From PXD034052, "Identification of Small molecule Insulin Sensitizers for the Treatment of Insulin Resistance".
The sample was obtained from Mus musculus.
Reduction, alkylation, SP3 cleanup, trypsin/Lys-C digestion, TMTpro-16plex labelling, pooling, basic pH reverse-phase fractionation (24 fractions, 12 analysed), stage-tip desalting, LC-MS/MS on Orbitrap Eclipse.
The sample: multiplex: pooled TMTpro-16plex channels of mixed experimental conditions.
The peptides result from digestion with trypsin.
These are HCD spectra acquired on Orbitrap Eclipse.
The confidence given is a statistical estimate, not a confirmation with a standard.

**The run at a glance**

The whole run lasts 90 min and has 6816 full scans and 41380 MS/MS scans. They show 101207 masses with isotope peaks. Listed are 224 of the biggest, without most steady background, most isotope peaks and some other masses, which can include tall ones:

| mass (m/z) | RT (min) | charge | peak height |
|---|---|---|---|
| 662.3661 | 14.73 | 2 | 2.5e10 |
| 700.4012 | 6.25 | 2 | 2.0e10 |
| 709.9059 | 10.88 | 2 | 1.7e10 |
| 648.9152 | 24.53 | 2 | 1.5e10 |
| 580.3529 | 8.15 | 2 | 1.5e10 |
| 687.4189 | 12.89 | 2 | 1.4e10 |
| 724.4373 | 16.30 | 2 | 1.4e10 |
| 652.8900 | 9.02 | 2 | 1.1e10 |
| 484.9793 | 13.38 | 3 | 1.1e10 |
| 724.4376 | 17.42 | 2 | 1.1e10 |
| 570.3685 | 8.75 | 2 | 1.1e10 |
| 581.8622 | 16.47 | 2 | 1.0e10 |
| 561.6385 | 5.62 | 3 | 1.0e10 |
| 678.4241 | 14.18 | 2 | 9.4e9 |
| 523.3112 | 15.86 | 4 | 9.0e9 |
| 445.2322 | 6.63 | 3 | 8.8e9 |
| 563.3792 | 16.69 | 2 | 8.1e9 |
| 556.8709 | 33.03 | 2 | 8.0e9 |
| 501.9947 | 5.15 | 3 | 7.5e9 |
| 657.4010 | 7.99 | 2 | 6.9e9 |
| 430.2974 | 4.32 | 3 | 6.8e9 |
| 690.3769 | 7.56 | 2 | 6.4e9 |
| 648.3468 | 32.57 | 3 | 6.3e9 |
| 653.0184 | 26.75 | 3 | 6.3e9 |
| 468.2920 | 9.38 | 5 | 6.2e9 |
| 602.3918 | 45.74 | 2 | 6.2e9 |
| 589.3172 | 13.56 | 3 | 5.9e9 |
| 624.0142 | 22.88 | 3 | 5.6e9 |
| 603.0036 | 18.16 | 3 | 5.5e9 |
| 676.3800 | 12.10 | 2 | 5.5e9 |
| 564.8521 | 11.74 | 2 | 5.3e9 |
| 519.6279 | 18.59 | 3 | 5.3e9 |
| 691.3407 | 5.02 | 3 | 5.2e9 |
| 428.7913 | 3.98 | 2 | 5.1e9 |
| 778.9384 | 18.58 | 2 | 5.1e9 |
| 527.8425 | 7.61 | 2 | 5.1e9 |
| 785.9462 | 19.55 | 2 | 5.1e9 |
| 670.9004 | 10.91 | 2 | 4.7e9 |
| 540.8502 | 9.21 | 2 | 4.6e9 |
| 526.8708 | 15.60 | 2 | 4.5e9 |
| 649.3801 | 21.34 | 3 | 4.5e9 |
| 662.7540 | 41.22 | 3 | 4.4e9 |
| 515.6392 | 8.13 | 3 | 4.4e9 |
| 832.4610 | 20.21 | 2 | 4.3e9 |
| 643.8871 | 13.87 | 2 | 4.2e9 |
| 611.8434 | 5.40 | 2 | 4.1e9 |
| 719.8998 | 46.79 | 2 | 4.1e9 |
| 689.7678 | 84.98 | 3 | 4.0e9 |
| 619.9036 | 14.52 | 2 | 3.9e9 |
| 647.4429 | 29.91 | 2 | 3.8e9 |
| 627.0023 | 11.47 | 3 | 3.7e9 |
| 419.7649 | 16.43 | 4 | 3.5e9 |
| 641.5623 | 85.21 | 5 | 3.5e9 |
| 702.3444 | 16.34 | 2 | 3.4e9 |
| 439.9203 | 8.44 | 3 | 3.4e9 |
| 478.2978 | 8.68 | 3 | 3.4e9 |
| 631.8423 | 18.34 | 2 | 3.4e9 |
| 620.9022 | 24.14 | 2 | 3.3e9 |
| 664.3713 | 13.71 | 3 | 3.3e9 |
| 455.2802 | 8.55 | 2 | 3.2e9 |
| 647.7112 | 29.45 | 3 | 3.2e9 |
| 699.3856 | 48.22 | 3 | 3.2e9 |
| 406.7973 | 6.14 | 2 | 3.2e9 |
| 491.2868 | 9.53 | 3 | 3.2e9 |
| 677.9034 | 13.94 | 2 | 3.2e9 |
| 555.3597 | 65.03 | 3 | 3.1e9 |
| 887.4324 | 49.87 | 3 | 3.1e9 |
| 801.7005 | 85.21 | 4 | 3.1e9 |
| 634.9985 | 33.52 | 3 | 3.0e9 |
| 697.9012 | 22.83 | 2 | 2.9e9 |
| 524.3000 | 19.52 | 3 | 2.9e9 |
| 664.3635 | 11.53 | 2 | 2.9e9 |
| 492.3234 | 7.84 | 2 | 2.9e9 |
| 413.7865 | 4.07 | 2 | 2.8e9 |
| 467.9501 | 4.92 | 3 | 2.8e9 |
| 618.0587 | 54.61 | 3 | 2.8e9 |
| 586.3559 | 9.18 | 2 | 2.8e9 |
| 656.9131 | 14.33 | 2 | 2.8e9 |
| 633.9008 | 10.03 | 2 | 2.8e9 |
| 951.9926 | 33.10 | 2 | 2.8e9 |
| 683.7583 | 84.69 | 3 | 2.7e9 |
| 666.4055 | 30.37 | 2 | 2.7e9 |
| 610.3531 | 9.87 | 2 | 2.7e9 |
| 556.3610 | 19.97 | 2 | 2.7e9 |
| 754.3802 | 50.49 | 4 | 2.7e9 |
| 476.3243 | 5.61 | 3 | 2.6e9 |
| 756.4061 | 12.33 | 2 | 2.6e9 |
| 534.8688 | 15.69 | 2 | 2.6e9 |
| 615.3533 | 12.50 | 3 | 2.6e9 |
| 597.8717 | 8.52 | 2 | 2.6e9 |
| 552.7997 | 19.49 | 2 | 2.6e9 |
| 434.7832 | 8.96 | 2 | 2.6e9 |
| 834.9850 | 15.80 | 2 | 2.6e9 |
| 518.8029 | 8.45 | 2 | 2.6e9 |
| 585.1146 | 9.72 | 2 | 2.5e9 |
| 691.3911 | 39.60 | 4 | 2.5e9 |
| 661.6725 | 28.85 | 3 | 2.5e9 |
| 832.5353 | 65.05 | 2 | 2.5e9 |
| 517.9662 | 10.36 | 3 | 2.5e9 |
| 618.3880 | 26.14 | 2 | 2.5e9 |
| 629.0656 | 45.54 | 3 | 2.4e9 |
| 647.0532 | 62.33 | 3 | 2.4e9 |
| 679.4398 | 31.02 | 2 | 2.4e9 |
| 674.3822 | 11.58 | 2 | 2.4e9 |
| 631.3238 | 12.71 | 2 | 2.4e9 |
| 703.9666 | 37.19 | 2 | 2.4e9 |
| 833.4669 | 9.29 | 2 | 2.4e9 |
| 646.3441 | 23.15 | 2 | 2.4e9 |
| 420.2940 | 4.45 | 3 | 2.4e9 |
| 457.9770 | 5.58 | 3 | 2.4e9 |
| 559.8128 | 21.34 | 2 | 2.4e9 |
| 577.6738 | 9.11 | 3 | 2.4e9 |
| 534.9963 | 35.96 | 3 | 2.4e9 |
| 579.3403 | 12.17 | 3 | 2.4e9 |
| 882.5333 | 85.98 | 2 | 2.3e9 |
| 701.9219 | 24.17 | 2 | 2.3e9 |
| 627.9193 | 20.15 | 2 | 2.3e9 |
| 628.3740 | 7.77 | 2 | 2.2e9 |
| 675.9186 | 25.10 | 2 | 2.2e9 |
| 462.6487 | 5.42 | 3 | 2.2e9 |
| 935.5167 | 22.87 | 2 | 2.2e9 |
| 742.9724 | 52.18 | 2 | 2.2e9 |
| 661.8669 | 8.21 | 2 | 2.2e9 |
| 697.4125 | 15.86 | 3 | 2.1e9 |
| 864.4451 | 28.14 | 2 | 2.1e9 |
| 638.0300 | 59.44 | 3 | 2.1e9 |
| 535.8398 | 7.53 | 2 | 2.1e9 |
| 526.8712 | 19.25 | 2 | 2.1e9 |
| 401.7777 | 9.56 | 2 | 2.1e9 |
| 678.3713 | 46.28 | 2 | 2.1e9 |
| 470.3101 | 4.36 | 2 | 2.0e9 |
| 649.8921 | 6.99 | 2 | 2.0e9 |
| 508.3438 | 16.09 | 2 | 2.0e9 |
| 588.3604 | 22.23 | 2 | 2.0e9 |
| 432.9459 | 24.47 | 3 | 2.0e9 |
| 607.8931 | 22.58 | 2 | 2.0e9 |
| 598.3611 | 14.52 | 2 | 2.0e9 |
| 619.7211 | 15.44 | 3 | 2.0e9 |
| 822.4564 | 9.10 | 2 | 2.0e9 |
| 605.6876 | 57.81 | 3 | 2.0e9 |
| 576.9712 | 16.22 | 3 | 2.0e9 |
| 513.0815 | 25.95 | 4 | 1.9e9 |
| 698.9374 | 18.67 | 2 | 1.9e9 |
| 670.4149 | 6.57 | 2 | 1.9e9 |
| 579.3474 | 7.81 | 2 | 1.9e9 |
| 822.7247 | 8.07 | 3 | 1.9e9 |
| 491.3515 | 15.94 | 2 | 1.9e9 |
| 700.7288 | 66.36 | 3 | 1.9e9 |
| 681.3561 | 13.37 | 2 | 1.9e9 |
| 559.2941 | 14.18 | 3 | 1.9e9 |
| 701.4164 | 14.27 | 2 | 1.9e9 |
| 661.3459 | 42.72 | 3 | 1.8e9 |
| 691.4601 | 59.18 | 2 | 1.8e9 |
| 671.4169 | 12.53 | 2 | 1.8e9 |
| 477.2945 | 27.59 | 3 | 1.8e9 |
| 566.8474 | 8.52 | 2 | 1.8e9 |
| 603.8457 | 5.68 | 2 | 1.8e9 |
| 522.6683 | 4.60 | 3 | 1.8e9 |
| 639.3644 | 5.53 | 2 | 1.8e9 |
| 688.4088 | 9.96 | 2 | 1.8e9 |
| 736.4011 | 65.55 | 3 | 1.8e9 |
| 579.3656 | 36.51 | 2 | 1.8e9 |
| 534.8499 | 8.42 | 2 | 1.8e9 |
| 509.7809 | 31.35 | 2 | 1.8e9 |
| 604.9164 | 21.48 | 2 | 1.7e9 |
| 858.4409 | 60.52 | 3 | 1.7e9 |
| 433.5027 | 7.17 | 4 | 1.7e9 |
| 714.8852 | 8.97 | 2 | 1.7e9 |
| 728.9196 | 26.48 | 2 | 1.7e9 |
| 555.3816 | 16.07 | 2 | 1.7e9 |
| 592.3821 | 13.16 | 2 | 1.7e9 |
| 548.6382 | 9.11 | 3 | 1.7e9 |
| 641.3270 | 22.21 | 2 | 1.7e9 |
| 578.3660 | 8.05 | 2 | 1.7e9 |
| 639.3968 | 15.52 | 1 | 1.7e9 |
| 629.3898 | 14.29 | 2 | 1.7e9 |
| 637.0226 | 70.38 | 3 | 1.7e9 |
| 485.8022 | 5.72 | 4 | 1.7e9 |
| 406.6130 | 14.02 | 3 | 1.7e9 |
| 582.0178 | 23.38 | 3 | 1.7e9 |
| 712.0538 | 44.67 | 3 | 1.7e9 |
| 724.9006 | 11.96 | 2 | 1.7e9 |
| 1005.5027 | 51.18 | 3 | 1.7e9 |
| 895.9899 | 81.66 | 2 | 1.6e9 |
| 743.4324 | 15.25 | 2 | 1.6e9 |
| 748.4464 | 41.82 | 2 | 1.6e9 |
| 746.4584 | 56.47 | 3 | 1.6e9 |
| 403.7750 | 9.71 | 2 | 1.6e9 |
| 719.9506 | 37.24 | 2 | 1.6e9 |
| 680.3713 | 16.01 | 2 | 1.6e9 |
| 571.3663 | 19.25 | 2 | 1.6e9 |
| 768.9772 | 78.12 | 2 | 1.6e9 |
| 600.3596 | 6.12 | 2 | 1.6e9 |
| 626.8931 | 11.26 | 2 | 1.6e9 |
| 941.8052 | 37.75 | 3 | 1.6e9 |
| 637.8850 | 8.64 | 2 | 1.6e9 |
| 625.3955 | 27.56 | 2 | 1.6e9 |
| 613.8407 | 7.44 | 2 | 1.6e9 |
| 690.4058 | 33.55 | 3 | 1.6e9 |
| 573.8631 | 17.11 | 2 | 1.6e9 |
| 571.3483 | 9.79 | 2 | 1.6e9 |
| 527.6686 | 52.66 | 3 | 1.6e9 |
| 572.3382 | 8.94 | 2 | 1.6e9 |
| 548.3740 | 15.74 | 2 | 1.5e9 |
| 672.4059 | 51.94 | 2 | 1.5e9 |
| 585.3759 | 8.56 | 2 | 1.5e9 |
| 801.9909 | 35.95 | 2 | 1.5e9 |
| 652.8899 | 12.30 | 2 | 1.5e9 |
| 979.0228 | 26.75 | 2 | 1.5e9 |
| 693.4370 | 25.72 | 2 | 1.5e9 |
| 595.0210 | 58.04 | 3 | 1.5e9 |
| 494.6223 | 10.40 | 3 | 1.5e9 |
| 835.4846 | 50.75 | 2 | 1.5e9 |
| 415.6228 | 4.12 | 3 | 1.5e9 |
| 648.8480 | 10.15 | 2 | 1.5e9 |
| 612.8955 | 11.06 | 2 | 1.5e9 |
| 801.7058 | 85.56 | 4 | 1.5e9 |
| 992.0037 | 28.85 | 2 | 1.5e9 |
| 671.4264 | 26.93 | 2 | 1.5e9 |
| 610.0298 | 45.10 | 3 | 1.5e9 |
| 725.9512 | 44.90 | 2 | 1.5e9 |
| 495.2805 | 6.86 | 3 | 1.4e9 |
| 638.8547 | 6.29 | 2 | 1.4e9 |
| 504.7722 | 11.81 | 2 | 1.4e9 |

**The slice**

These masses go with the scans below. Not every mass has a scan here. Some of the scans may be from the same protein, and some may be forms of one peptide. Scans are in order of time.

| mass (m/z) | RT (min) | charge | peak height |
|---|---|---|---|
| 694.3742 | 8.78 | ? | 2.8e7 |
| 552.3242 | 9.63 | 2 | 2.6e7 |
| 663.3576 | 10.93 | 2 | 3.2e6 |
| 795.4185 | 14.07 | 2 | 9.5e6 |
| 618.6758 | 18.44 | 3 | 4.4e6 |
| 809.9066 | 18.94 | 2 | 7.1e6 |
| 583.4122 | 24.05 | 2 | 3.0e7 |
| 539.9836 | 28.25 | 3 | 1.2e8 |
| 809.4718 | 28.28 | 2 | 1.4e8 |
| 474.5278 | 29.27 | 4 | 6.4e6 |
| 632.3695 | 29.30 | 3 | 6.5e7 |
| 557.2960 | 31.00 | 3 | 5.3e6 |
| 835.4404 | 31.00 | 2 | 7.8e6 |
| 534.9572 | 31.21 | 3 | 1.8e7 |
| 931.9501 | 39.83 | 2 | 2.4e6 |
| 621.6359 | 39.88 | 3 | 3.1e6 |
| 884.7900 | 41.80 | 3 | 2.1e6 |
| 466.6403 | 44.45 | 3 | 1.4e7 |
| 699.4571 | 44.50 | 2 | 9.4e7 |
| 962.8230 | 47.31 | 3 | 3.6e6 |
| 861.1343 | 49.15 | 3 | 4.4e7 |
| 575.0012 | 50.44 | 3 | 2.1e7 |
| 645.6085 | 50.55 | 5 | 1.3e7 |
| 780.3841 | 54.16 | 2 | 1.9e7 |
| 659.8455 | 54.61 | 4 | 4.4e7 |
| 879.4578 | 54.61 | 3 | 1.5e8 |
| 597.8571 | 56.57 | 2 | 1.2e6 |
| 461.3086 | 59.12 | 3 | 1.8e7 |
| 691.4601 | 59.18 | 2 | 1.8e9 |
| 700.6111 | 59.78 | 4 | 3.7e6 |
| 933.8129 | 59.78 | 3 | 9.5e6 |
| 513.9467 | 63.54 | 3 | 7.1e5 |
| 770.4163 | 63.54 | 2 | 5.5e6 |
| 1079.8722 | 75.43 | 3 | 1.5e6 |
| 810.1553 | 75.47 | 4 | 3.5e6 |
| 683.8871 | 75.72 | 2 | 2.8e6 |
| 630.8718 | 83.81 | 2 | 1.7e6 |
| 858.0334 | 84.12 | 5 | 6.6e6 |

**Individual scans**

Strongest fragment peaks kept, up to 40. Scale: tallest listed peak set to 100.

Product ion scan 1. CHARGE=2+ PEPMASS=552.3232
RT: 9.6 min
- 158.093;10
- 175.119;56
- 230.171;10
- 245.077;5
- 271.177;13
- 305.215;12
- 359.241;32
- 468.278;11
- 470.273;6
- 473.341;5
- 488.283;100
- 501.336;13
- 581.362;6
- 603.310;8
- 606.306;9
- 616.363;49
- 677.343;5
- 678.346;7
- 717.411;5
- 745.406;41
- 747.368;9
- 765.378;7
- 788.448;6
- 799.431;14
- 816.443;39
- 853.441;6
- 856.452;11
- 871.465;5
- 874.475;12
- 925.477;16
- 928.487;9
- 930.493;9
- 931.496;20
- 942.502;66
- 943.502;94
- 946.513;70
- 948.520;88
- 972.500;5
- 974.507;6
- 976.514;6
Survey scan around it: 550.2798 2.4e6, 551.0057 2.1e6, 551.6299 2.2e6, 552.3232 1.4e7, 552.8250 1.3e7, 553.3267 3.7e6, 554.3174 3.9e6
Hits: {"(tmtpro)-PVDEALR": "99%"}
What each peak is:
158.093 y1-17
175.119 y1
245.077 internal DE
271.177 y2-17
305.215 cleaved tag
359.241 y3
470.273 y4-18
473.341 a2
488.283 y4
501.336 b2
603.310 y5
616.363 b3
717.411 a4
745.406 b4
788.448 a5
816.443 b5

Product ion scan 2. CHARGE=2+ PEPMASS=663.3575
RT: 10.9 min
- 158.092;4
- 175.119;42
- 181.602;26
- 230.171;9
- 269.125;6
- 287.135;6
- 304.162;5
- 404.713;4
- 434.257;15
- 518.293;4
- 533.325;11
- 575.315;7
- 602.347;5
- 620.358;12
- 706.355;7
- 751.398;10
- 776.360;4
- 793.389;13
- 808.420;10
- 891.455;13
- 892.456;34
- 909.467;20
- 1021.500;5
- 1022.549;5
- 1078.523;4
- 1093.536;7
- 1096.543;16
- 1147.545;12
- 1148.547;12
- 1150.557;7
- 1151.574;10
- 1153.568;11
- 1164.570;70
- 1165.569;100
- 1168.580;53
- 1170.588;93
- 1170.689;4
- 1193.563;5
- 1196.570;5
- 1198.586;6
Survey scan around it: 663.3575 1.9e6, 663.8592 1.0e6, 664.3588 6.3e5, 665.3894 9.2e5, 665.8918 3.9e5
Hits: {"(tmtpro)-EVSMGTIER": "99%"}
What each peak is:
158.092 y1-17
175.119 y1
287.135 y2-17
304.162 y2
434.257 b1
518.293 y4
533.325 b2
575.315 y5
602.347 b3-18
620.358 b3
706.355 y6
751.398 b4
776.360 y7-17
793.389 y7
808.420 b5
891.455 b6-18
892.456 y8
909.467 b6
1022.549 b7

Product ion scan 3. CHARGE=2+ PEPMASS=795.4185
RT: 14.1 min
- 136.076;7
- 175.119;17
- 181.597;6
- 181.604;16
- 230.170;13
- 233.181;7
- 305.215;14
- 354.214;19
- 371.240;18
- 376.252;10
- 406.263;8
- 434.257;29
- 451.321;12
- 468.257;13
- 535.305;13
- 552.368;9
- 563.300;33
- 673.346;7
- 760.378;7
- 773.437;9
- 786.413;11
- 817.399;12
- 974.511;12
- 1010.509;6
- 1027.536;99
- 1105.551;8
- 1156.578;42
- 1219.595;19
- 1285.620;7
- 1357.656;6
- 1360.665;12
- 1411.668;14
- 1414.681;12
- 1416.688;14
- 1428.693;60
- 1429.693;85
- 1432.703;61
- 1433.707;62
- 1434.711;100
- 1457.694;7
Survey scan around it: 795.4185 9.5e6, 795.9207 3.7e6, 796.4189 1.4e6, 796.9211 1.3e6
Hits: {"(tmtpro)-EEPLGSGMNPVR": "99%"}
What each peak is:
175.119 y1
305.215 cleaved tag
354.214 y3-17
371.240 y3
406.263 a1
434.257 b1
468.257 y4-17
535.305 a2
563.300 b2
673.346 y6
760.378 y7
773.437 b4
786.413 parent-18(2+)
817.399 y8
974.511 b7
1010.509 y10-17
1027.536 y10
1105.551 b8
1156.578 y11
1219.595 b9

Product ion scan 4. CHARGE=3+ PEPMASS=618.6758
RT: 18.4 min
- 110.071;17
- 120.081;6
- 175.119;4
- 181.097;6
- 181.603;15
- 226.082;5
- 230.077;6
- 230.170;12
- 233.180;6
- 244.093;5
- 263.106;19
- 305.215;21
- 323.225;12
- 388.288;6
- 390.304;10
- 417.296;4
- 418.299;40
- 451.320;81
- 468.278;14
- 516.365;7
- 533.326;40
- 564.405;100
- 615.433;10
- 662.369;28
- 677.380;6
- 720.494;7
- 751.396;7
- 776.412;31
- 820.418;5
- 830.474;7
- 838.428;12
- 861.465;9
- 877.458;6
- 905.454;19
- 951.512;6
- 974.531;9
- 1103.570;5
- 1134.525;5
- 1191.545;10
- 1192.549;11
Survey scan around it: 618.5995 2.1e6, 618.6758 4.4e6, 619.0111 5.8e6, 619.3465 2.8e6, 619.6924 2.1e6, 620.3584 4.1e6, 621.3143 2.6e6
Hits: {"(tmtpro)-IDENENN(deam)GVLK(tmtpro)": "90%", "(tmtpro)-IDENEN(deam)NGVLK(tmtpro)": "10%"}
What each peak is under the best match:
226.082 internal EN-18
230.077 internal NN(deam)
244.093 internal EN
305.215 cleaved tag
390.304 a1
418.299 b1
451.320 y1
533.326 b2
564.405 y2
662.369 b3
720.494 y4
776.412 b4
877.458 a5
905.454 b5
1134.525 b7
1191.545 b8
1192.549 b8 iso1

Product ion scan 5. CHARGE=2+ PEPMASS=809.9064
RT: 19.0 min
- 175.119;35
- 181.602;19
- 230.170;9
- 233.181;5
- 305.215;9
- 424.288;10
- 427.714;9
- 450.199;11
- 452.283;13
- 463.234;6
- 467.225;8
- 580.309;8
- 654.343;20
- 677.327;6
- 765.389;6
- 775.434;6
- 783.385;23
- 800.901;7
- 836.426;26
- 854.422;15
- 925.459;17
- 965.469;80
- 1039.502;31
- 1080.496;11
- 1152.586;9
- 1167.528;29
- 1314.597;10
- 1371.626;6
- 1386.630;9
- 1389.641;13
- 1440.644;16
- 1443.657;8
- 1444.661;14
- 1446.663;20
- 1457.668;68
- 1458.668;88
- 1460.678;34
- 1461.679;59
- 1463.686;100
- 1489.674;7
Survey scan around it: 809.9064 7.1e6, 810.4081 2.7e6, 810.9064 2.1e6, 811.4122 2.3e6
Hits: {"(tmtpro)-FSDEAANIYER": "99%"}
What each peak is:
175.119 y1
305.215 cleaved tag
424.288 a1
450.199 y3-17
452.283 b1
467.225 y3
580.309 y4
654.343 b3
677.327 y5-17
765.389 y6
783.385 b4
800.901 parent-18(2+)
836.426 y7
854.422 b5
925.459 b6
965.469 y8
1039.502 b7
1080.496 y9
1152.586 b8
1167.528 y10

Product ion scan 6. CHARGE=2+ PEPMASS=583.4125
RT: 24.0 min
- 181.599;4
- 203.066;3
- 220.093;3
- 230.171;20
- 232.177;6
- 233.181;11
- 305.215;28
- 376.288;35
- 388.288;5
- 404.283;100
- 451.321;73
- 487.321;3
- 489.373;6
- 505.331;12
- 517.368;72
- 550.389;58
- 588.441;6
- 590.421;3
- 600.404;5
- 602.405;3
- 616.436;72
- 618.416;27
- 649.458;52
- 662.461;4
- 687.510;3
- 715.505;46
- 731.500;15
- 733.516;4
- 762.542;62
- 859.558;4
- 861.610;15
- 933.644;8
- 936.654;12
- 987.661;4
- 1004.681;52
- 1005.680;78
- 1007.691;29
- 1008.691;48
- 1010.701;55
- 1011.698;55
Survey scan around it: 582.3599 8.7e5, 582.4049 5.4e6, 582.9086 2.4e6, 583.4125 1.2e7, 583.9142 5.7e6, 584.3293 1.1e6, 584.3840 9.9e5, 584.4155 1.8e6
Hits: unknown

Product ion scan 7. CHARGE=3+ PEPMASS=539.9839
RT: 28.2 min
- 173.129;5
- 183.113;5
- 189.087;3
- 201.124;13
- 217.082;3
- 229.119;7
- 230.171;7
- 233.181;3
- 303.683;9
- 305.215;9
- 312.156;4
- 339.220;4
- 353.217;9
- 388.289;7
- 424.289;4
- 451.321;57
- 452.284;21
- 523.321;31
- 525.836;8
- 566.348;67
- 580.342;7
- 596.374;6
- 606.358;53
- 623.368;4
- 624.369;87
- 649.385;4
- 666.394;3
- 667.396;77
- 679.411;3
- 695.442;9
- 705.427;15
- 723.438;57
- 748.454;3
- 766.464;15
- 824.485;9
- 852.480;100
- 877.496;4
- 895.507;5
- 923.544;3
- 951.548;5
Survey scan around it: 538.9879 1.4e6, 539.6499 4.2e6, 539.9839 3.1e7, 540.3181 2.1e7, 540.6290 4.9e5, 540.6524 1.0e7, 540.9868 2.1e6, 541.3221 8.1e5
Hits: {"(tmtpro)-FATVEVTDK(tmtpro)": "99%"}
What each peak is:
173.129 internal TV-28
183.113 internal TV-18
189.087 internal TD-28
201.124 internal TV
217.082 internal TD
229.119 internal VE
305.215 cleaved tag
424.289 a1
451.321 y1
452.284 b1
523.321 b2
566.348 y2
596.374 a3
606.358 b3-18
624.369 b3
649.385 y3-18
667.396 y3
695.442 a4
705.427 b4-18
723.438 b4
748.454 y4-18
766.464 y4
824.485 a5
852.480 b5
877.496 y5-18
895.507 y5
951.548 b6

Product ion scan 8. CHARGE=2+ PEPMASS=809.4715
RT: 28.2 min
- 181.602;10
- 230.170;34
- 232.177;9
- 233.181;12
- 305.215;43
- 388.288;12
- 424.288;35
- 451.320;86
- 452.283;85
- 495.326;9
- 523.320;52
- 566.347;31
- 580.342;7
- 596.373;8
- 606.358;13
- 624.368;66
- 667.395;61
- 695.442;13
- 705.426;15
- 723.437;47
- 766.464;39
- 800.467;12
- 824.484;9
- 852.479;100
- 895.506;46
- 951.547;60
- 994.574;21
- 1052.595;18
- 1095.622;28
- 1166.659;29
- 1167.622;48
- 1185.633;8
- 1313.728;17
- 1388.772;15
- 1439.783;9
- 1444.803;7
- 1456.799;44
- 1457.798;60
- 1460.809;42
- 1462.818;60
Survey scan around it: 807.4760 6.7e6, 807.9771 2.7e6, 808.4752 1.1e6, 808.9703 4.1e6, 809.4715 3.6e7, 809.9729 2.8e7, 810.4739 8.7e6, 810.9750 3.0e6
Same neutral mass as scan 7, at another charge and at about the same time. Recurring here: scan 7's b4, b5, b6, y1, y2, y3, y4 and y5.
Hits: {"(tmtpro)-FATVEVTDK(tmtpro)": "99%"}
What each peak is:
305.215 cleaved tag
424.288 a1
451.320 y1
452.283 b1
495.326 a2
523.320 b2
566.347 y2
596.373 a3
606.358 b3-18
624.368 b3
667.395 y3
695.442 a4
705.426 b4-18
723.437 b4
766.464 y4
800.467 parent-18(2+)
824.484 a5
852.479 b5
895.506 y5
951.547 b6
994.574 y6
1052.595 b7
1095.622 y7
1166.659 y8
1167.622 b8

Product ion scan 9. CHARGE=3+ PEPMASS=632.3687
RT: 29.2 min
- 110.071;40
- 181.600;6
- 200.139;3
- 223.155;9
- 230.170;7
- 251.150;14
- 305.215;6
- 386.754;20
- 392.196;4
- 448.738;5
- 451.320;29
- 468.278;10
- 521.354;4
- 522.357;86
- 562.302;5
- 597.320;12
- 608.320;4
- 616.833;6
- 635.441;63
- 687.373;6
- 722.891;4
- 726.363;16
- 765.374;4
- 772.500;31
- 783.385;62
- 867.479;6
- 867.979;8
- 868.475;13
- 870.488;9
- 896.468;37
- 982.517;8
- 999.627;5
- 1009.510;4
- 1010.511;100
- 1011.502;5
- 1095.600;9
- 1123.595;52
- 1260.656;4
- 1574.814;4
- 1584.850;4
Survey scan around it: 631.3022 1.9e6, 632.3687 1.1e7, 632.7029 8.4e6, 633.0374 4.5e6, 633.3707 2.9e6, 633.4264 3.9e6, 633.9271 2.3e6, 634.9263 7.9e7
Hits: {"(tmtpro)-YEEGINIHLAK(tmtpro)": "99%"}
What each peak is:
110.071 imm H
223.155 internal IH-28
251.150 internal IH
305.215 cleaved tag
386.754 y4(2+)
451.320 y1
468.278 b1
522.357 y2
597.320 b2
635.441 y3
687.373 b9(2+)
722.891 b10(2+)
726.363 b3
765.374 b4-18
772.500 y4
783.385 b4
868.475 a5
896.468 b5
982.517 a6
999.627 y6
1010.511 b6
1095.600 a7
1123.595 b7
1260.656 b8

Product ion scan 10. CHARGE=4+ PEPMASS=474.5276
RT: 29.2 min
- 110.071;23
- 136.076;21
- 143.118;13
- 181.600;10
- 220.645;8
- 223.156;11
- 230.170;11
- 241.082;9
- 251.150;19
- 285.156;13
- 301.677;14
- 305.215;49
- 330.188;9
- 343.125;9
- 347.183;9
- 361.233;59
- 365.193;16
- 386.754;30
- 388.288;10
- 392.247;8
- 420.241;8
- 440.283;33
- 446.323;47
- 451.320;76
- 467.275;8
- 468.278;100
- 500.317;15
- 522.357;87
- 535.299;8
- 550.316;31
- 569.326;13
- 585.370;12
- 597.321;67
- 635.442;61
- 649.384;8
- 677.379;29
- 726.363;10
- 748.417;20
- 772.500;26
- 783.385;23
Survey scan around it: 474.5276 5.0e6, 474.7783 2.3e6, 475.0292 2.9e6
The same neutral mass as scan 9, in a different charge state and at about the same time. Shared peaks include scan 9's b2, b3, b4, y1, y2, y3, y4 and y4(2+).
Hits: {"(tmtpro)-YEEGINIHLAK(tmtpro)": "99%"}
What each peak is:
110.071 imm H
136.076 imm Y
223.156 internal IH-28
251.150 internal IH
285.156 internal GIN
305.215 cleaved tag
365.193 internal NIH
386.754 y4(2+)
440.283 a1
451.320 y1
468.278 b1
500.317 y6(2+)
522.357 y2
569.326 a2
585.370 y8(2+)
597.321 b2
635.442 y3
726.363 b3
772.500 y4
783.385 b4

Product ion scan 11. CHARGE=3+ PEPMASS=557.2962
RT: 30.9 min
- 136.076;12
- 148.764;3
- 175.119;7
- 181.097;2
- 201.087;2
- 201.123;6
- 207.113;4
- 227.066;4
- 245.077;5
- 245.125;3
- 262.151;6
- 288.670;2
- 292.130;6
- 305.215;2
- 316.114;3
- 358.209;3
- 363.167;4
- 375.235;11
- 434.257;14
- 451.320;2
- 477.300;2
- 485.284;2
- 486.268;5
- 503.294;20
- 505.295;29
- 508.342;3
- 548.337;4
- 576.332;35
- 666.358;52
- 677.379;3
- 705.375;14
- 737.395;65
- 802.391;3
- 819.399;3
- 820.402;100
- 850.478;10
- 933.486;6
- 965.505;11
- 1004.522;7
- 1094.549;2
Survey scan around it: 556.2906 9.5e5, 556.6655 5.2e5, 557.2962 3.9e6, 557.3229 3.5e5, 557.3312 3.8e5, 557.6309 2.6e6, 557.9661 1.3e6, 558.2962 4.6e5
Hits: {"(tmtpro)-EAAEDIAYQLSR": "99%"}
What each peak is:
136.076 imm Y
175.119 y1
201.087 internal AE
201.123 internal LS
227.066 internal ED-18
245.077 internal ED
245.125 y2-17
262.151 y2
292.130 internal YQ
305.215 cleaved tag
316.114 internal AED
358.209 y3-17
363.167 internal AYQ
375.235 y3
434.257 b1
477.300 a2
485.284 y4-18
486.268 y4-17
503.294 y4
505.295 b2
548.337 a3
576.332 b3
666.358 y5
677.379 a4
705.375 b4
737.395 y6
802.391 b5-18
820.402 b5
850.478 y7
933.486 b6
965.505 y8
1004.522 b7
1094.549 y9

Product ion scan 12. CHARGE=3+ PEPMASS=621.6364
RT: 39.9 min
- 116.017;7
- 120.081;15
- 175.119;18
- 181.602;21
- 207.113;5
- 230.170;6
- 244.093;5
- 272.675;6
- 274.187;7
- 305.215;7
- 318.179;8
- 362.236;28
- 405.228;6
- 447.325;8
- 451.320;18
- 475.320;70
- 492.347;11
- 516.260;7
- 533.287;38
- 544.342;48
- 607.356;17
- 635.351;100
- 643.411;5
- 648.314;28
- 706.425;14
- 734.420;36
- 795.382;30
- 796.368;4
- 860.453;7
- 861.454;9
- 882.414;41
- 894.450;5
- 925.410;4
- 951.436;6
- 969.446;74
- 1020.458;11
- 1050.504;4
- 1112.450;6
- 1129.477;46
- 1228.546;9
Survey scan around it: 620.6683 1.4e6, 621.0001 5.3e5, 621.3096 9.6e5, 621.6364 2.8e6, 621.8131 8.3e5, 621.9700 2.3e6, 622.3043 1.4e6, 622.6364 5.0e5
Hits: {"(tmtpro)-GLC(cam)VC(cam)SSFDQMVR": "99%"}
What each peak is:
120.081 imm F
175.119 y1
244.093 internal DQ
274.187 y2
305.215 cleaved tag
362.236 b1
405.228 y3
447.325 a2
475.320 b2
516.260 y4-17
533.287 y4
607.356 a3
635.351 b3
648.314 y5
706.425 a4
734.420 b4
795.382 y6
882.414 y7
894.450 b5
951.436 y8-18
969.446 y8
1050.504 b7-18
1112.450 y9-17
1129.477 y9
1228.546 y10

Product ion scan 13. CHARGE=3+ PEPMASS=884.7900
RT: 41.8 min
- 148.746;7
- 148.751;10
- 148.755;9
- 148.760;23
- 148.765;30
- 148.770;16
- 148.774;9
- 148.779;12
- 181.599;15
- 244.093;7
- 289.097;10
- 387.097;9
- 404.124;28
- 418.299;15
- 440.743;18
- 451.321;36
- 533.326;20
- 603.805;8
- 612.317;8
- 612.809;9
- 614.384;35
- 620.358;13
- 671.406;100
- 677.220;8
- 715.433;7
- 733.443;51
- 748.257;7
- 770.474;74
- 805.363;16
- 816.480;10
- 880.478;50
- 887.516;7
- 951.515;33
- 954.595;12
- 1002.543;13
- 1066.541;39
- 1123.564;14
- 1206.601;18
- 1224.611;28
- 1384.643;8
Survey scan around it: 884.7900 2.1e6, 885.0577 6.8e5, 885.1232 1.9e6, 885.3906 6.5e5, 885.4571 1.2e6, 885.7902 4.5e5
Hits: {"(tmtpro)-IDSLM(ox)ADGTC(cam)QDAAIVGYK(tmtpro)": "99%"}
What each peak is:
244.093 internal QD
289.097 internal C(cam)Q
404.124 internal C(cam)QD
418.299 b1
451.321 y1
533.326 b2
614.384 y2
620.358 b3
671.406 y3
715.433 b4-18
733.443 b4
770.474 y4
816.480 b5-64
880.478 b5
887.516 b6-64
951.515 b6
954.595 y6
1002.543 b7-64
1066.541 b7
1123.564 b8
1206.601 b9-18
1224.611 b9
1384.643 b10

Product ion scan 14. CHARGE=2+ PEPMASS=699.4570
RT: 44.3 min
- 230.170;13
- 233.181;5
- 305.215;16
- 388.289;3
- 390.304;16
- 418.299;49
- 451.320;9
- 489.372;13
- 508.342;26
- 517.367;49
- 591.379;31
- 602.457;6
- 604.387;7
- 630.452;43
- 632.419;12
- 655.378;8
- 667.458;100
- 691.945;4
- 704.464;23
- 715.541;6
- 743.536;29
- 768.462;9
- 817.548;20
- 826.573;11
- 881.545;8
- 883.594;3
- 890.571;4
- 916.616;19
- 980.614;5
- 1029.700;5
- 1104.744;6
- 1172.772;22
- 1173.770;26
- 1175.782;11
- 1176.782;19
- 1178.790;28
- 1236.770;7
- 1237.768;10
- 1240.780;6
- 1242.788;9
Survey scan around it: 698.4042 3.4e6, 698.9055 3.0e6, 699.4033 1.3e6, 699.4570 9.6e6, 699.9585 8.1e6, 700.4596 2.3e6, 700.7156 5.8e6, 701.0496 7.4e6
Hits: {"(tmtpro)-LVLLM(ox)GK(tmtpro)": "99%"}
What each peak is:
305.215 cleaved tag
390.304 a1
418.299 b1
451.320 y1
489.372 a2
508.342 y2
517.367 b2
591.379 y3-64
602.457 a3
630.452 b3
655.378 y3
667.458 parent-64(2+)
704.464 y4-64
715.541 a4
743.536 b4
768.462 y4
817.548 y5-64
826.573 b5-64
881.545 y5
883.594 b6-64
890.571 b5
916.616 y6-64
980.614 y6

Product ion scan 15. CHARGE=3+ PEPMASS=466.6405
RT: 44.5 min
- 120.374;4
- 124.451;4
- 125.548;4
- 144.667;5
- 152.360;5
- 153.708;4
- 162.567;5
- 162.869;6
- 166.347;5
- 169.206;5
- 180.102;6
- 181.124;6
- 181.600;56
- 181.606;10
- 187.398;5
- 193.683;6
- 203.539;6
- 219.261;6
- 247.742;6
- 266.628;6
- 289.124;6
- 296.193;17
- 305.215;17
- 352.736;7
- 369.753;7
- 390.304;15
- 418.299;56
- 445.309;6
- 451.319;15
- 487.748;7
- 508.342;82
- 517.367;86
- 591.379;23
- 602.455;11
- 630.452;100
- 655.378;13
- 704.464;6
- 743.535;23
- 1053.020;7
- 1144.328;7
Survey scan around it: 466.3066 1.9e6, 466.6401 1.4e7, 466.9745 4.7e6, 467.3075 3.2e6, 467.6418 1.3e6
The same neutral mass as scan 14, in a different charge state and at about the same time. The peaks in common include scan 14's b1, b2, b3, b4, y1, y2 and y3.
Hits: {"(tmtpro)-LVLLM(ox)GK(tmtpro)": "99%"}
What each peak is:
305.215 cleaved tag
390.304 a1
418.299 b1
445.309 parent-64(3+)
451.319 y1
508.342 y2
517.367 b2
591.379 y3-64
602.455 a3
630.452 b3
655.378 y3
704.464 y4-64
743.535 b4

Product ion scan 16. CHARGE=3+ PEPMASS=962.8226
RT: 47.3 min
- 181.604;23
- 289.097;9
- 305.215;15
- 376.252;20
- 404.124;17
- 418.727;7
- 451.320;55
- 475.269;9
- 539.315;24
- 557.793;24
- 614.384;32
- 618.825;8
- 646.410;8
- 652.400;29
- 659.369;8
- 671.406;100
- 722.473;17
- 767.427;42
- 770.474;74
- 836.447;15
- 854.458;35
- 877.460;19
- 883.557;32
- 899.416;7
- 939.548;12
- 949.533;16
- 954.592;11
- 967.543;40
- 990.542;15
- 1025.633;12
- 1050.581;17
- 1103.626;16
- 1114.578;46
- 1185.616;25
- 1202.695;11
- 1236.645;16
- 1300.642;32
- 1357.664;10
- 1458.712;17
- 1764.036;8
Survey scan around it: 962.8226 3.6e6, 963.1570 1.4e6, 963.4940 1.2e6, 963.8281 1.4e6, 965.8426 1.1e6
Relative to scan 13, this peptide measures about 234.10 Da heavier. The peaks in common include that scan's y1, y2, y3, y4 and y6. Shifted by that mass: scan 13's b1 to 652.400 (b3 here), b2 to 767.427 (b4 here), b3 to 854.458 (b5 here), b4 to 967.543 (b6 here), b5 to 1114.578 (b7 here).
Hits: {"(tmtpro)-AYIDSLM(ox)ADGTC(cam)QDAAIVGYK(tmtpro)": "99%"}
What each peak is:
289.097 internal C(cam)Q
305.215 cleaved tag
376.252 b1
404.124 internal C(cam)QD
451.320 y1
539.315 b2
614.384 y2
652.400 b3
671.406 y3
767.427 b4
770.474 y4
836.447 b5-18
854.458 b5
883.557 y5
939.548 a6
949.533 b6-18
954.592 y6
967.543 b6
1025.633 y7
1050.581 b7-64
1114.578 b7
1185.616 b8
1236.645 b9-64
1300.642 b9
1357.664 b10
1458.712 b11

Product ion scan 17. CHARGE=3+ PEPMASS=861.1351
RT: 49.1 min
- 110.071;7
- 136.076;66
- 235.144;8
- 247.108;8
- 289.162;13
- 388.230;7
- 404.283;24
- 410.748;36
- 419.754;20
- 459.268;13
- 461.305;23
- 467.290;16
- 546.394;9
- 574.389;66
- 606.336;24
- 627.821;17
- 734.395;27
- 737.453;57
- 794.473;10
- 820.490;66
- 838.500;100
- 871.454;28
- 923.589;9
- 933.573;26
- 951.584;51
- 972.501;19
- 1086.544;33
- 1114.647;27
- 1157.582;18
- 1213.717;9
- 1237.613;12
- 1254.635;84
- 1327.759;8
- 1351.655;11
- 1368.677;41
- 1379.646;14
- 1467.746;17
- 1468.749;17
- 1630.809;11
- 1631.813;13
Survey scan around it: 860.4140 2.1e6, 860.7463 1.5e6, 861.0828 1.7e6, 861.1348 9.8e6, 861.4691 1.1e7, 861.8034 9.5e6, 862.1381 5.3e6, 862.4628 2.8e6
Hits: {"(tmtpro)-VGLYTIYVNPANTHQFAVGGR": "99%"}
What each peak is:
110.071 imm H
136.076 imm Y
289.162 y3
388.230 y4
404.283 b1
459.268 y5
461.305 b2
546.394 a3
574.389 b3
606.336 y6
627.821 y12(2+)
734.395 y7
737.453 b4
820.490 b5-18
838.500 b5
871.454 y8
923.589 a6
933.573 b6-18
951.584 b6
972.501 y9
1086.544 y10
1114.647 b7
1157.582 y11
1213.717 b8
1237.613 y12-17
1254.635 y12
1327.759 b9
1351.655 y13-17
1368.677 y13
1467.746 y14
1468.749 y14 iso1
1630.809 y15
1631.813 y15 iso1

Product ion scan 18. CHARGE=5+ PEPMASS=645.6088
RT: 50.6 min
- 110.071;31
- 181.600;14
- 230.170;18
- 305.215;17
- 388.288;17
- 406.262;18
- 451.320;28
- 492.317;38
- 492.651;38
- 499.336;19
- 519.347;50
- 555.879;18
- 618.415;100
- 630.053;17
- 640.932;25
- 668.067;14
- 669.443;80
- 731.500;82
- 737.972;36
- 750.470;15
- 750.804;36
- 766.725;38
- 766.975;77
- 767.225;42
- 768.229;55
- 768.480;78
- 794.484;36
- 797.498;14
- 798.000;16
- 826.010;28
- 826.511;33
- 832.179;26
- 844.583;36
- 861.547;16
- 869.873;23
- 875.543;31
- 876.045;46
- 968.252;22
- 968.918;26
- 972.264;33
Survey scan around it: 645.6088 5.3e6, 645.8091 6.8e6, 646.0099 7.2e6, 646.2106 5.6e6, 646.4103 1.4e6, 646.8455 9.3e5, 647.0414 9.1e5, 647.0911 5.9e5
Hits: {"(tmtpro)-TLVLLMGK(tmtpro)EGVHGGLINK(tmtpro)K(tmtpro)": "99%"}
What each peak is:
110.071 imm H
305.215 cleaved tag
406.262 b1
451.320 y1
492.317 y8(3+)
492.651 y8(3+) iso1
499.336 y3(2+)
519.347 b2
555.879 y4(2+)
618.415 b3
640.932 y6(2+)
669.443 y7(2+)
731.500 b4
737.972 y8(2+)
750.470 y13(3+)
750.804 y13(3+) iso1
797.498 b9(2+)
798.000 b9(2+) iso1
826.010 b10(2+)
826.511 b10(2+) iso1
844.583 b5
875.543 b11(2+)
876.045 b11(2+) iso1

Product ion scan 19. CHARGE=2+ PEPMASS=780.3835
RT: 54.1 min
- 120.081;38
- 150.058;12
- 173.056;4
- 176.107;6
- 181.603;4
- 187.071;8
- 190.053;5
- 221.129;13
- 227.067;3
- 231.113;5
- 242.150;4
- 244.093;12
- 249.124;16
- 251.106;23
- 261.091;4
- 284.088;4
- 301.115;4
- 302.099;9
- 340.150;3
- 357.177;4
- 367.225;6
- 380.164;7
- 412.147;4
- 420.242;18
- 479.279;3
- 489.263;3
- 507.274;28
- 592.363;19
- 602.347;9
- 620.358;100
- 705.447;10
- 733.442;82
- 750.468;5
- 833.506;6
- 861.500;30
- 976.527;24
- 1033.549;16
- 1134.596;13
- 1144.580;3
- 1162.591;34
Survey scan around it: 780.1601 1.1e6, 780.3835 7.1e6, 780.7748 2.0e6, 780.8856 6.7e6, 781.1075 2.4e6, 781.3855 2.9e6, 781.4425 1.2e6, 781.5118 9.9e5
Hits: {"(tmtpro)-DSLLQDGEFTM": "99%"}
What each peak is:
120.081 imm F
150.058 y1
173.056 internal DG
187.071 internal GE
221.129 internal FT-28
231.113 internal FT-18
242.150 internal LQ
244.093 internal QD
249.124 internal FT
251.106 y2
284.088 internal DGE-18
301.115 internal QDG
302.099 internal DGE
357.177 internal LQD
380.164 y3-18
420.242 b1
479.279 a2
489.263 b2-18
507.274 b2
592.363 a3
602.347 b3-18
620.358 b3
705.447 a4
733.442 b4
833.506 a5
861.500 b5
976.527 b6
1033.549 b7
1134.596 a8
1144.580 b8-18
1162.591 b8

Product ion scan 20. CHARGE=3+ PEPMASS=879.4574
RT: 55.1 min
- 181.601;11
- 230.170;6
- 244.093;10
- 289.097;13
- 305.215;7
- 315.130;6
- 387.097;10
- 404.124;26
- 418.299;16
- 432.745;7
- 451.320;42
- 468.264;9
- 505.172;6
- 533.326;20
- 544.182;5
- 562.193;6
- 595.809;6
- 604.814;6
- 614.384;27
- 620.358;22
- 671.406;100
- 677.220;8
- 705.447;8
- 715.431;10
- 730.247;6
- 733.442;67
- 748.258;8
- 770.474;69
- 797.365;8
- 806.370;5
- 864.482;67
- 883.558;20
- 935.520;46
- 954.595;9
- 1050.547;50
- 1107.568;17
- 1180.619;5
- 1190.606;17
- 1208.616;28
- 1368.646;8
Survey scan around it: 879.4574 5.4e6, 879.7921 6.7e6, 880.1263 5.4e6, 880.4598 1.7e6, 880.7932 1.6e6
Against scan 13, the neutral mass is about 16.00 Da lighter. Shared peaks include scan 13's b2, b3, b4, y1, y2, y3, y4 and y6. Moved by the same mass: that scan's b5 to 864.482, b6 to 935.520, b7 to 1050.547, b8 to 1107.568, b9 to 1208.616.
Hits: {"(tmtpro)-IDSLMADGTC(cam)QDAAIVGYK(tmtpro)": "99%"}
What each peak is:
244.093 internal QD
289.097 internal C(cam)Q
305.215 cleaved tag
315.130 internal QDA
404.124 internal C(cam)QD
418.299 b1
451.320 y1
505.172 internal TC(cam)QD
533.326 b2
614.384 y2
620.358 b3
671.406 y3
705.447 a4
715.431 b4-18
733.442 b4
770.474 y4
864.482 b5
883.558 y5
935.520 b6
954.595 y6
1050.547 b7
1107.568 b8
1180.619 a9
1190.606 b9-18
1208.616 b9
1368.646 b10

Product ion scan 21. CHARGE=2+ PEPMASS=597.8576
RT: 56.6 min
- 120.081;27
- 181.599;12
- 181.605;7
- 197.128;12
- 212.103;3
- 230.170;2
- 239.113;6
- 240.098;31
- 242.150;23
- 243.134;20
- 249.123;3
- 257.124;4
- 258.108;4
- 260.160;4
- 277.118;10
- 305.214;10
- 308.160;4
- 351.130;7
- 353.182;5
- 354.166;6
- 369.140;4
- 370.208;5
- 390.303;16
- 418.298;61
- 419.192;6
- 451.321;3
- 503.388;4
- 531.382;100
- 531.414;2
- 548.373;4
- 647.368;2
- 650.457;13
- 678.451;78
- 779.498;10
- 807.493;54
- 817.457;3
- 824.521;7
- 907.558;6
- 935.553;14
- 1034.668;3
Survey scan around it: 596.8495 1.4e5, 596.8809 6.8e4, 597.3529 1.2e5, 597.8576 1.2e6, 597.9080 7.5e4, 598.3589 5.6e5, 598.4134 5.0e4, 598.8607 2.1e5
Hits: {"(tmtpro)-ILFEQQI": "95%"}
What each peak is:
120.081 imm F
240.098 internal EQ-18
242.150 y2-18
243.134 y2-17
249.123 internal FE-28
257.124 internal QQ
258.108 internal EQ
260.160 y2
277.118 internal FE
305.214 cleaved tag
370.208 y3-18
390.303 a1
418.298 b1
503.388 a2
531.382 b2
650.457 a3
678.451 b3
779.498 a4
807.493 b4
907.558 a5
935.553 b5

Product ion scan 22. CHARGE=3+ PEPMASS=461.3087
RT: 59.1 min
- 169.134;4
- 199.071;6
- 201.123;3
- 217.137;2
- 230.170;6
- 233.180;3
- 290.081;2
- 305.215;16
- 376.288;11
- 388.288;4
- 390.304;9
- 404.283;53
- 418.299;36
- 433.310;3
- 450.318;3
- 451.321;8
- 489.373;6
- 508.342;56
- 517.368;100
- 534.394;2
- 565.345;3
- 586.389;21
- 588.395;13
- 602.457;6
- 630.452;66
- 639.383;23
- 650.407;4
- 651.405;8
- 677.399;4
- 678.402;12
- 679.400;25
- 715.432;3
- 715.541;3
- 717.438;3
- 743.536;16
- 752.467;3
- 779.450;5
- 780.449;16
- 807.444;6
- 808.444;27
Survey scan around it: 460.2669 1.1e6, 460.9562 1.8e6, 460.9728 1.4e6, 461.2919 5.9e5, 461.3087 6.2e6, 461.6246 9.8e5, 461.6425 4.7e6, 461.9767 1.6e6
Compared with scan 14, this peptide measures about 16.00 Da lighter. Recurring here: that scan's b1, b2, b3, b4, y1 and y2. Shifted by that mass: scan 14's y3 to 639.383, y4 to 752.467.
Hits: {"(tmtpro)-LVLLMGK(tmtpro)": "99%"}
What each peak is:
305.215 cleaved tag
390.304 a1
418.299 b1
433.310 y1-18
451.321 y1
489.373 a2
508.342 y2
517.368 b2
602.457 a3
630.452 b3
639.383 y3
715.541 a4
743.536 b4
752.467 y4

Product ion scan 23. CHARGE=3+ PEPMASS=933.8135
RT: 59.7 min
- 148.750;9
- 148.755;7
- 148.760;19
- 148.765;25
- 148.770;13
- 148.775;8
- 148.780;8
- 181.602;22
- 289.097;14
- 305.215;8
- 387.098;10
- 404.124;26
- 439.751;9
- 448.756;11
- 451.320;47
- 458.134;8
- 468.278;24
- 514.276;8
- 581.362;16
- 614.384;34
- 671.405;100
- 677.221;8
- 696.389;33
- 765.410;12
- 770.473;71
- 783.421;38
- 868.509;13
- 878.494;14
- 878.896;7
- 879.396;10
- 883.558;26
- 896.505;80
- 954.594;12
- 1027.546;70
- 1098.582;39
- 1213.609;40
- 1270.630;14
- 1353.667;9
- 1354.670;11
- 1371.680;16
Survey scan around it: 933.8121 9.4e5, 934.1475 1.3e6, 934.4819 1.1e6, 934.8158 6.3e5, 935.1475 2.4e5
Compared with scan 20, this peptide measures about 163.07 Da heavier. Recurring here: that scan's y1, y2, y3, y4, y5 and y6. Moved by the same mass: scan 20's b1 to 581.362 (b2 here), b2 to 696.389 (b3 here), b3 to 783.421 (b4 here), b4 to 896.505 (b5 here), b5 to 1027.546 (b6 here).
Hits: {"(tmtpro)-YIDSLMADGTC(cam)QDAAIVGYK(tmtpro)": "99%"}
What each peak is:
289.097 internal C(cam)Q
305.215 cleaved tag
404.124 internal C(cam)QD
451.320 y1
468.278 b1
581.362 b2
614.384 y2
671.405 y3
696.389 b3
770.473 y4
783.421 b4
868.509 a5
878.494 b5-18
883.558 y5
896.505 b5
954.594 y6
1027.546 b6
1098.582 b7
1213.609 b8
1270.630 b9
1353.667 b10-18
1354.670 b10-18 iso1
1371.680 b10

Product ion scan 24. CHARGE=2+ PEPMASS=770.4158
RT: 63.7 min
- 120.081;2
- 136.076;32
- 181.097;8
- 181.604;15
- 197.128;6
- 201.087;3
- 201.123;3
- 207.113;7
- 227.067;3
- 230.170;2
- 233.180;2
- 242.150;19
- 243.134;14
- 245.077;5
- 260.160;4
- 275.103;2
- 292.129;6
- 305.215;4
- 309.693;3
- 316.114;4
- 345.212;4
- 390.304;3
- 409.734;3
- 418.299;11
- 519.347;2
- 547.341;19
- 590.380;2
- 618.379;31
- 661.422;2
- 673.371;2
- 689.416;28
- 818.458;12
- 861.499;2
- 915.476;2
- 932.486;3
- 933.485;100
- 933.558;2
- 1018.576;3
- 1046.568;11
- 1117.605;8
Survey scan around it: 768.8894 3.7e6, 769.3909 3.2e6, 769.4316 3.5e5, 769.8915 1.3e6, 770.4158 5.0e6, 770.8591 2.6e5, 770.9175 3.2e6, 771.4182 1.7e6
Hits: {"(tmtpro)-LEAAEDIAYQL": "99%"}
What each peak is:
136.076 imm Y
201.087 internal EA
227.067 internal ED-18
242.150 y2-18
243.134 y2-17
245.077 internal ED
260.160 y2
292.129 internal YQ
305.215 cleaved tag
316.114 internal AED
390.304 a1
418.299 b1
519.347 a2
547.341 b2
590.380 a3
618.379 b3
661.422 a4
689.416 b4
818.458 b5
915.476 b6-18
933.485 b6
1018.576 a7
1046.568 b7
1117.605 b8

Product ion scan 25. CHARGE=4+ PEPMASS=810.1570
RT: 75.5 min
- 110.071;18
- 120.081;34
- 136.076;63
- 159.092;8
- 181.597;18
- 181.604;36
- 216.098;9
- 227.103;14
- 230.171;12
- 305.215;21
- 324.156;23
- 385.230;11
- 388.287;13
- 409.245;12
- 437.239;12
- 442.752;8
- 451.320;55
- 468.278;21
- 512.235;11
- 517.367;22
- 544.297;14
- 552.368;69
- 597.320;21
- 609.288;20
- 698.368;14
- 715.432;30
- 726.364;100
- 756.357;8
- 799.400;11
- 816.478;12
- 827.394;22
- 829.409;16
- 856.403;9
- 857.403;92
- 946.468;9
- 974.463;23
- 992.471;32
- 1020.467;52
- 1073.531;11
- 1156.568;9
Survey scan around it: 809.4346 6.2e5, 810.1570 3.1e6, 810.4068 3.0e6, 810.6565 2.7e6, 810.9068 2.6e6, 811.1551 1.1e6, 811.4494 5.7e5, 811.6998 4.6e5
Hits: {"(tmtpro)-YEEMYPPEIGDFAFVTNNTYTK(tmtpro)": "90%"}
What each peak is:
120.081 imm F
136.076 imm Y
216.098 internal TN
227.103 internal PE
305.215 cleaved tag
324.156 internal PPE
437.239 internal PPEI
451.320 y1
468.278 b1
512.235 internal PEIGD
552.368 y2
597.320 b2
609.288 internal PPEIGD
698.368 a3
715.432 y3
726.364 b3
816.478 y4
829.409 a4
857.403 b4
992.471 a5
1020.467 b5

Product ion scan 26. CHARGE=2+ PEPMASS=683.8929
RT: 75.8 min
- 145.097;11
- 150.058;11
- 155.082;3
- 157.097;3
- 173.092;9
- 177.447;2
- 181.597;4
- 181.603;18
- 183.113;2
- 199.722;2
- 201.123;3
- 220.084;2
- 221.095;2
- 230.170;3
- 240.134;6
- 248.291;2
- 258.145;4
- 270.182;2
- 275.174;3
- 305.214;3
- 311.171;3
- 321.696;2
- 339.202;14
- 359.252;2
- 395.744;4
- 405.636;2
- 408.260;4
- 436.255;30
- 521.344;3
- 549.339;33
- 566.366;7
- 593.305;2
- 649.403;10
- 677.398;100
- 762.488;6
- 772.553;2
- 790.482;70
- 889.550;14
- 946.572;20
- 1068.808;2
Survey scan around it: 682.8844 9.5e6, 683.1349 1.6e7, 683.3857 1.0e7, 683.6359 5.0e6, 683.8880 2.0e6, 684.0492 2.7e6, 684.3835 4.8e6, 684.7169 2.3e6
Hits: {"(tmtpro)-MLQLVGVTAM": "99%"}
What each peak is:
145.097 internal TA-28
150.058 y1
155.082 internal TA-18
157.097 internal VG
173.092 internal TA
183.113 internal VT-18
201.123 internal VT
221.095 y2
240.134 internal GVT-18
258.145 internal GVT
270.182 internal LVG
305.214 cleaved tag
408.260 a1
436.255 b1
521.344 a2
549.339 b2
649.403 a3
677.398 b3
762.488 a4
790.482 b4
889.550 b5
946.572 b6

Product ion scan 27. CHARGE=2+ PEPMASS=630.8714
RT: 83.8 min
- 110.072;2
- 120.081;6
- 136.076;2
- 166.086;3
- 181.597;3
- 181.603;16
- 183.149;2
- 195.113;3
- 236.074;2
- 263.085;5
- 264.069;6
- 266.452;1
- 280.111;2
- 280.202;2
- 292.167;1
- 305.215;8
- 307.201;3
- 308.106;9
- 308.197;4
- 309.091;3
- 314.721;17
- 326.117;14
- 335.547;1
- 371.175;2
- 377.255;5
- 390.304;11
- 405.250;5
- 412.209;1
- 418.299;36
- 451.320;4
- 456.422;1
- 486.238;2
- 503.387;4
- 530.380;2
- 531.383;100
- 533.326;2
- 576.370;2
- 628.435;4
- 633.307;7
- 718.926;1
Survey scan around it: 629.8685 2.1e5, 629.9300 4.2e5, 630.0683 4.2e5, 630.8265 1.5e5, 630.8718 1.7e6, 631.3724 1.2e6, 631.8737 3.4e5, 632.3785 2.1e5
Hits: {"(tmtpro)-LLPPPIC(cam)F": "98%"}
What each peak is:
120.081 imm F
166.086 y1
195.113 internal PP
292.167 internal PPP
305.215 cleaved tag
308.106 y2-18
308.197 internal LPP
326.117 y2
371.175 internal PIC(cam)
390.304 a1
405.250 internal LPPP
418.299 b1
503.387 a2
531.383 b2
628.435 b3
633.307 y5

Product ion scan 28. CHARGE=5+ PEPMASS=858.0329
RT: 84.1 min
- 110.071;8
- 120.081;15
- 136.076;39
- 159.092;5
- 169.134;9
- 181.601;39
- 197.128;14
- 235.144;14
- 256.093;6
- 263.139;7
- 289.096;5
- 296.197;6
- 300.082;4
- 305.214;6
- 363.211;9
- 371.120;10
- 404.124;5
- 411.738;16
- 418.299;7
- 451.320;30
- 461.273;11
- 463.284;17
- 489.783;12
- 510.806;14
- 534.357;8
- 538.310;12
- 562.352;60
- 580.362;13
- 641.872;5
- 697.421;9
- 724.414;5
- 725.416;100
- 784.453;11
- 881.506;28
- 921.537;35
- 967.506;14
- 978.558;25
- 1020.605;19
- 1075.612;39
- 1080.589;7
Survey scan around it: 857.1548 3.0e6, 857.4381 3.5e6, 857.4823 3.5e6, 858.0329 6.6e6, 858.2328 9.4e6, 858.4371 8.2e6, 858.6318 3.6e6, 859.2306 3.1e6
Hits: {"(tmtpro)-GTVYPVVYVDDSAILDC(cam)QFSEFYHTPPPGFEK(tmtpro)": "90%"}
What each peak is:
110.071 imm H
120.081 imm F
136.076 imm Y
169.134 internal PV-28
197.128 internal PV
235.144 internal VY-28
263.139 internal VY
289.096 internal C(cam)Q
296.197 internal PVV
305.214 cleaved tag
404.124 internal DC(cam)Q
451.320 y1
461.273 internal VVYV
463.284 b2
489.783 y6(2+)
534.357 a3
538.310 y7(2+)
562.352 b3
580.362 y2
697.421 a4
725.416 b4
784.453 y4
881.506 y5
921.537 b6
978.558 y6
1020.605 b7
1075.612 y7

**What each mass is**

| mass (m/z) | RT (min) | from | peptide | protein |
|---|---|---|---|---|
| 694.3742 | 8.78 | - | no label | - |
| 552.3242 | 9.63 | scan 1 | (tmtpro)-PVDEALR | Hebp1 |
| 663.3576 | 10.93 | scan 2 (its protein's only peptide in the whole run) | (tmtpro)-EVSMGTIER | Mdn1 (rests on one peptide) |
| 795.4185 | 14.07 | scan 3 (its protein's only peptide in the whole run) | (tmtpro)-EEPLGSGMNPVR | Ebf3 (rests on one peptide) |
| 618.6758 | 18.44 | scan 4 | (tmtpro)-IDENENN(deam)GVLK(tmtpro) (site uncertain) | Dcaf8 |
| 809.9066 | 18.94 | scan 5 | (tmtpro)-FSDEAANIYER | Cstf3 |
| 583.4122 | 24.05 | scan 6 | no label | - |
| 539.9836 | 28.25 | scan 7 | (tmtpro)-FATVEVTDK(tmtpro) | Hebp1 |
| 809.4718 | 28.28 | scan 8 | (tmtpro)-FATVEVTDK(tmtpro) | Hebp1 |
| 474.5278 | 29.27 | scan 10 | (tmtpro)-YEEGINIHLAK(tmtpro) | Cstf3 |
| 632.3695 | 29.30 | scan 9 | (tmtpro)-YEEGINIHLAK(tmtpro) | Cstf3 |
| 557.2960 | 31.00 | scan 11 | (tmtpro)-EAAEDIAYQLSR | Phb1 |
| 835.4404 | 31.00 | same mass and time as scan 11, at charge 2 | (tmtpro)-EAAEDIAYQLSR | Phb1 |
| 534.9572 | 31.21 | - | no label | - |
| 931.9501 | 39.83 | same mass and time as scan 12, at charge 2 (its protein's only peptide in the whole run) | (tmtpro)-GLC(cam)VC(cam)SSFDQMVR | Dnaaf10 (rests on one peptide) |
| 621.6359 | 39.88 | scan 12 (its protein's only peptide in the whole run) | (tmtpro)-GLC(cam)VC(cam)SSFDQMVR | Dnaaf10 (rests on one peptide) |
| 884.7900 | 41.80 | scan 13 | (tmtpro)-IDSLM(ox)ADGTC(cam)QDAAIVGYK(tmtpro) | Pfn1 |
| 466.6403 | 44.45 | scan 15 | (tmtpro)-LVLLM(ox)GK(tmtpro) | Pfn1 |
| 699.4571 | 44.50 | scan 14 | (tmtpro)-LVLLM(ox)GK(tmtpro) | Pfn1 |
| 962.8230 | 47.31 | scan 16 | (tmtpro)-AYIDSLM(ox)ADGTC(cam)QDAAIVGYK(tmtpro) | Pfn1 |
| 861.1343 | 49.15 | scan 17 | (tmtpro)-VGLYTIYVNPANTHQFAVGGR | Dcaf8 |
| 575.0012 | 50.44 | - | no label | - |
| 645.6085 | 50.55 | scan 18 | (tmtpro)-TLVLLMGK(tmtpro)EGVHGGLINK(tmtpro)K(tmtpro) | Pfn1 |
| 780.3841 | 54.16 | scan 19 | (tmtpro)-DSLLQDGEFTM | Pfn1 |
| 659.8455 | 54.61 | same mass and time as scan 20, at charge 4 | (tmtpro)-IDSLMADGTC(cam)QDAAIVGYK(tmtpro) | Pfn1 |
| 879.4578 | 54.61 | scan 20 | (tmtpro)-IDSLMADGTC(cam)QDAAIVGYK(tmtpro) | Pfn1 |
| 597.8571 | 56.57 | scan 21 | (tmtpro)-ILFEQQI | Spryd7 |
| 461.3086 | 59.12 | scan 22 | (tmtpro)-LVLLMGK(tmtpro) | Pfn1 |
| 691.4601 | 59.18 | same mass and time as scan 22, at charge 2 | (tmtpro)-LVLLMGK(tmtpro) | Pfn1 |
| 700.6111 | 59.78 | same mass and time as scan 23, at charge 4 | (tmtpro)-YIDSLMADGTC(cam)QDAAIVGYK(tmtpro) | Pfn1 |
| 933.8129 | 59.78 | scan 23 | (tmtpro)-YIDSLMADGTC(cam)QDAAIVGYK(tmtpro) | Pfn1 |
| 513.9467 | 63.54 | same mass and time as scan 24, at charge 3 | (tmtpro)-LEAAEDIAYQL | Phb1 |
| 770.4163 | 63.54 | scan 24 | (tmtpro)-LEAAEDIAYQL | Phb1 |
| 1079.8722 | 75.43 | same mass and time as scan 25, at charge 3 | (tmtpro)-YEEMYPPEIGDFAFVTNNTYTK(tmtpro) | Ccnb1 |
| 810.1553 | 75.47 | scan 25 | (tmtpro)-YEEMYPPEIGDFAFVTNNTYTK(tmtpro) | Ccnb1 |
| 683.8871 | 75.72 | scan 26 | (tmtpro)-MLQLVGVTAM | Ccnb1 |
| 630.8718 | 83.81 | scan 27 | (tmtpro)-LLPPPIC(cam)F | Cstf3 |
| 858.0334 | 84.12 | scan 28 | (tmtpro)-GTVYPVVYVDDSAILDC(cam)QFSEFYHTPPPGFEK(tmtpro) | Spryd7 |

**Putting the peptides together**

- Scans 1, 7 and 8: 2 peptides of Heme-binding protein 1 (Hebp1, Q9R257). These scans cover residues 41-56 of its 190 residues.
- Scans 4 and 17: 2 peptides of DDB1- and CUL4-associated factor 8 (Dcaf8, Q8N7N5). These scans cover residues 326-346 and 358-368 of its 591 residues.
- Scans 5, 9, 10 and 27: 3 peptides of Cleavage stimulation factor subunit 3 (Cstf3, Q99LI7). These scans cover residues 193-203, 320-330 and 622-629 of its 717 residues.
- Scans 11 and 24: 2 peptides of Prohibitin 1 (Phb1, P67778). These scans cover residues 241-253 of its 272 residues.
- Scans 13, 14, 15, 16, 18, 19, 20, 22 and 23: 6 peptides of Profilin-1 (Pfn1, P62962). These scans cover residues 6-26, 76-86 and 109-127 of its 140 residues.
- Scans 21 and 28: 2 peptides of SPRY domain-containing protein 7 (Spryd7, Q3TFQ1). These scans cover residues 157-195 of its 196 residues.
- Scans 25 and 26: 2 peptides of G2/mitotic-specific cyclin-B1 (Ccnb1, P24860). These scans cover residues 240-249 and 255-276 of its 430 residues.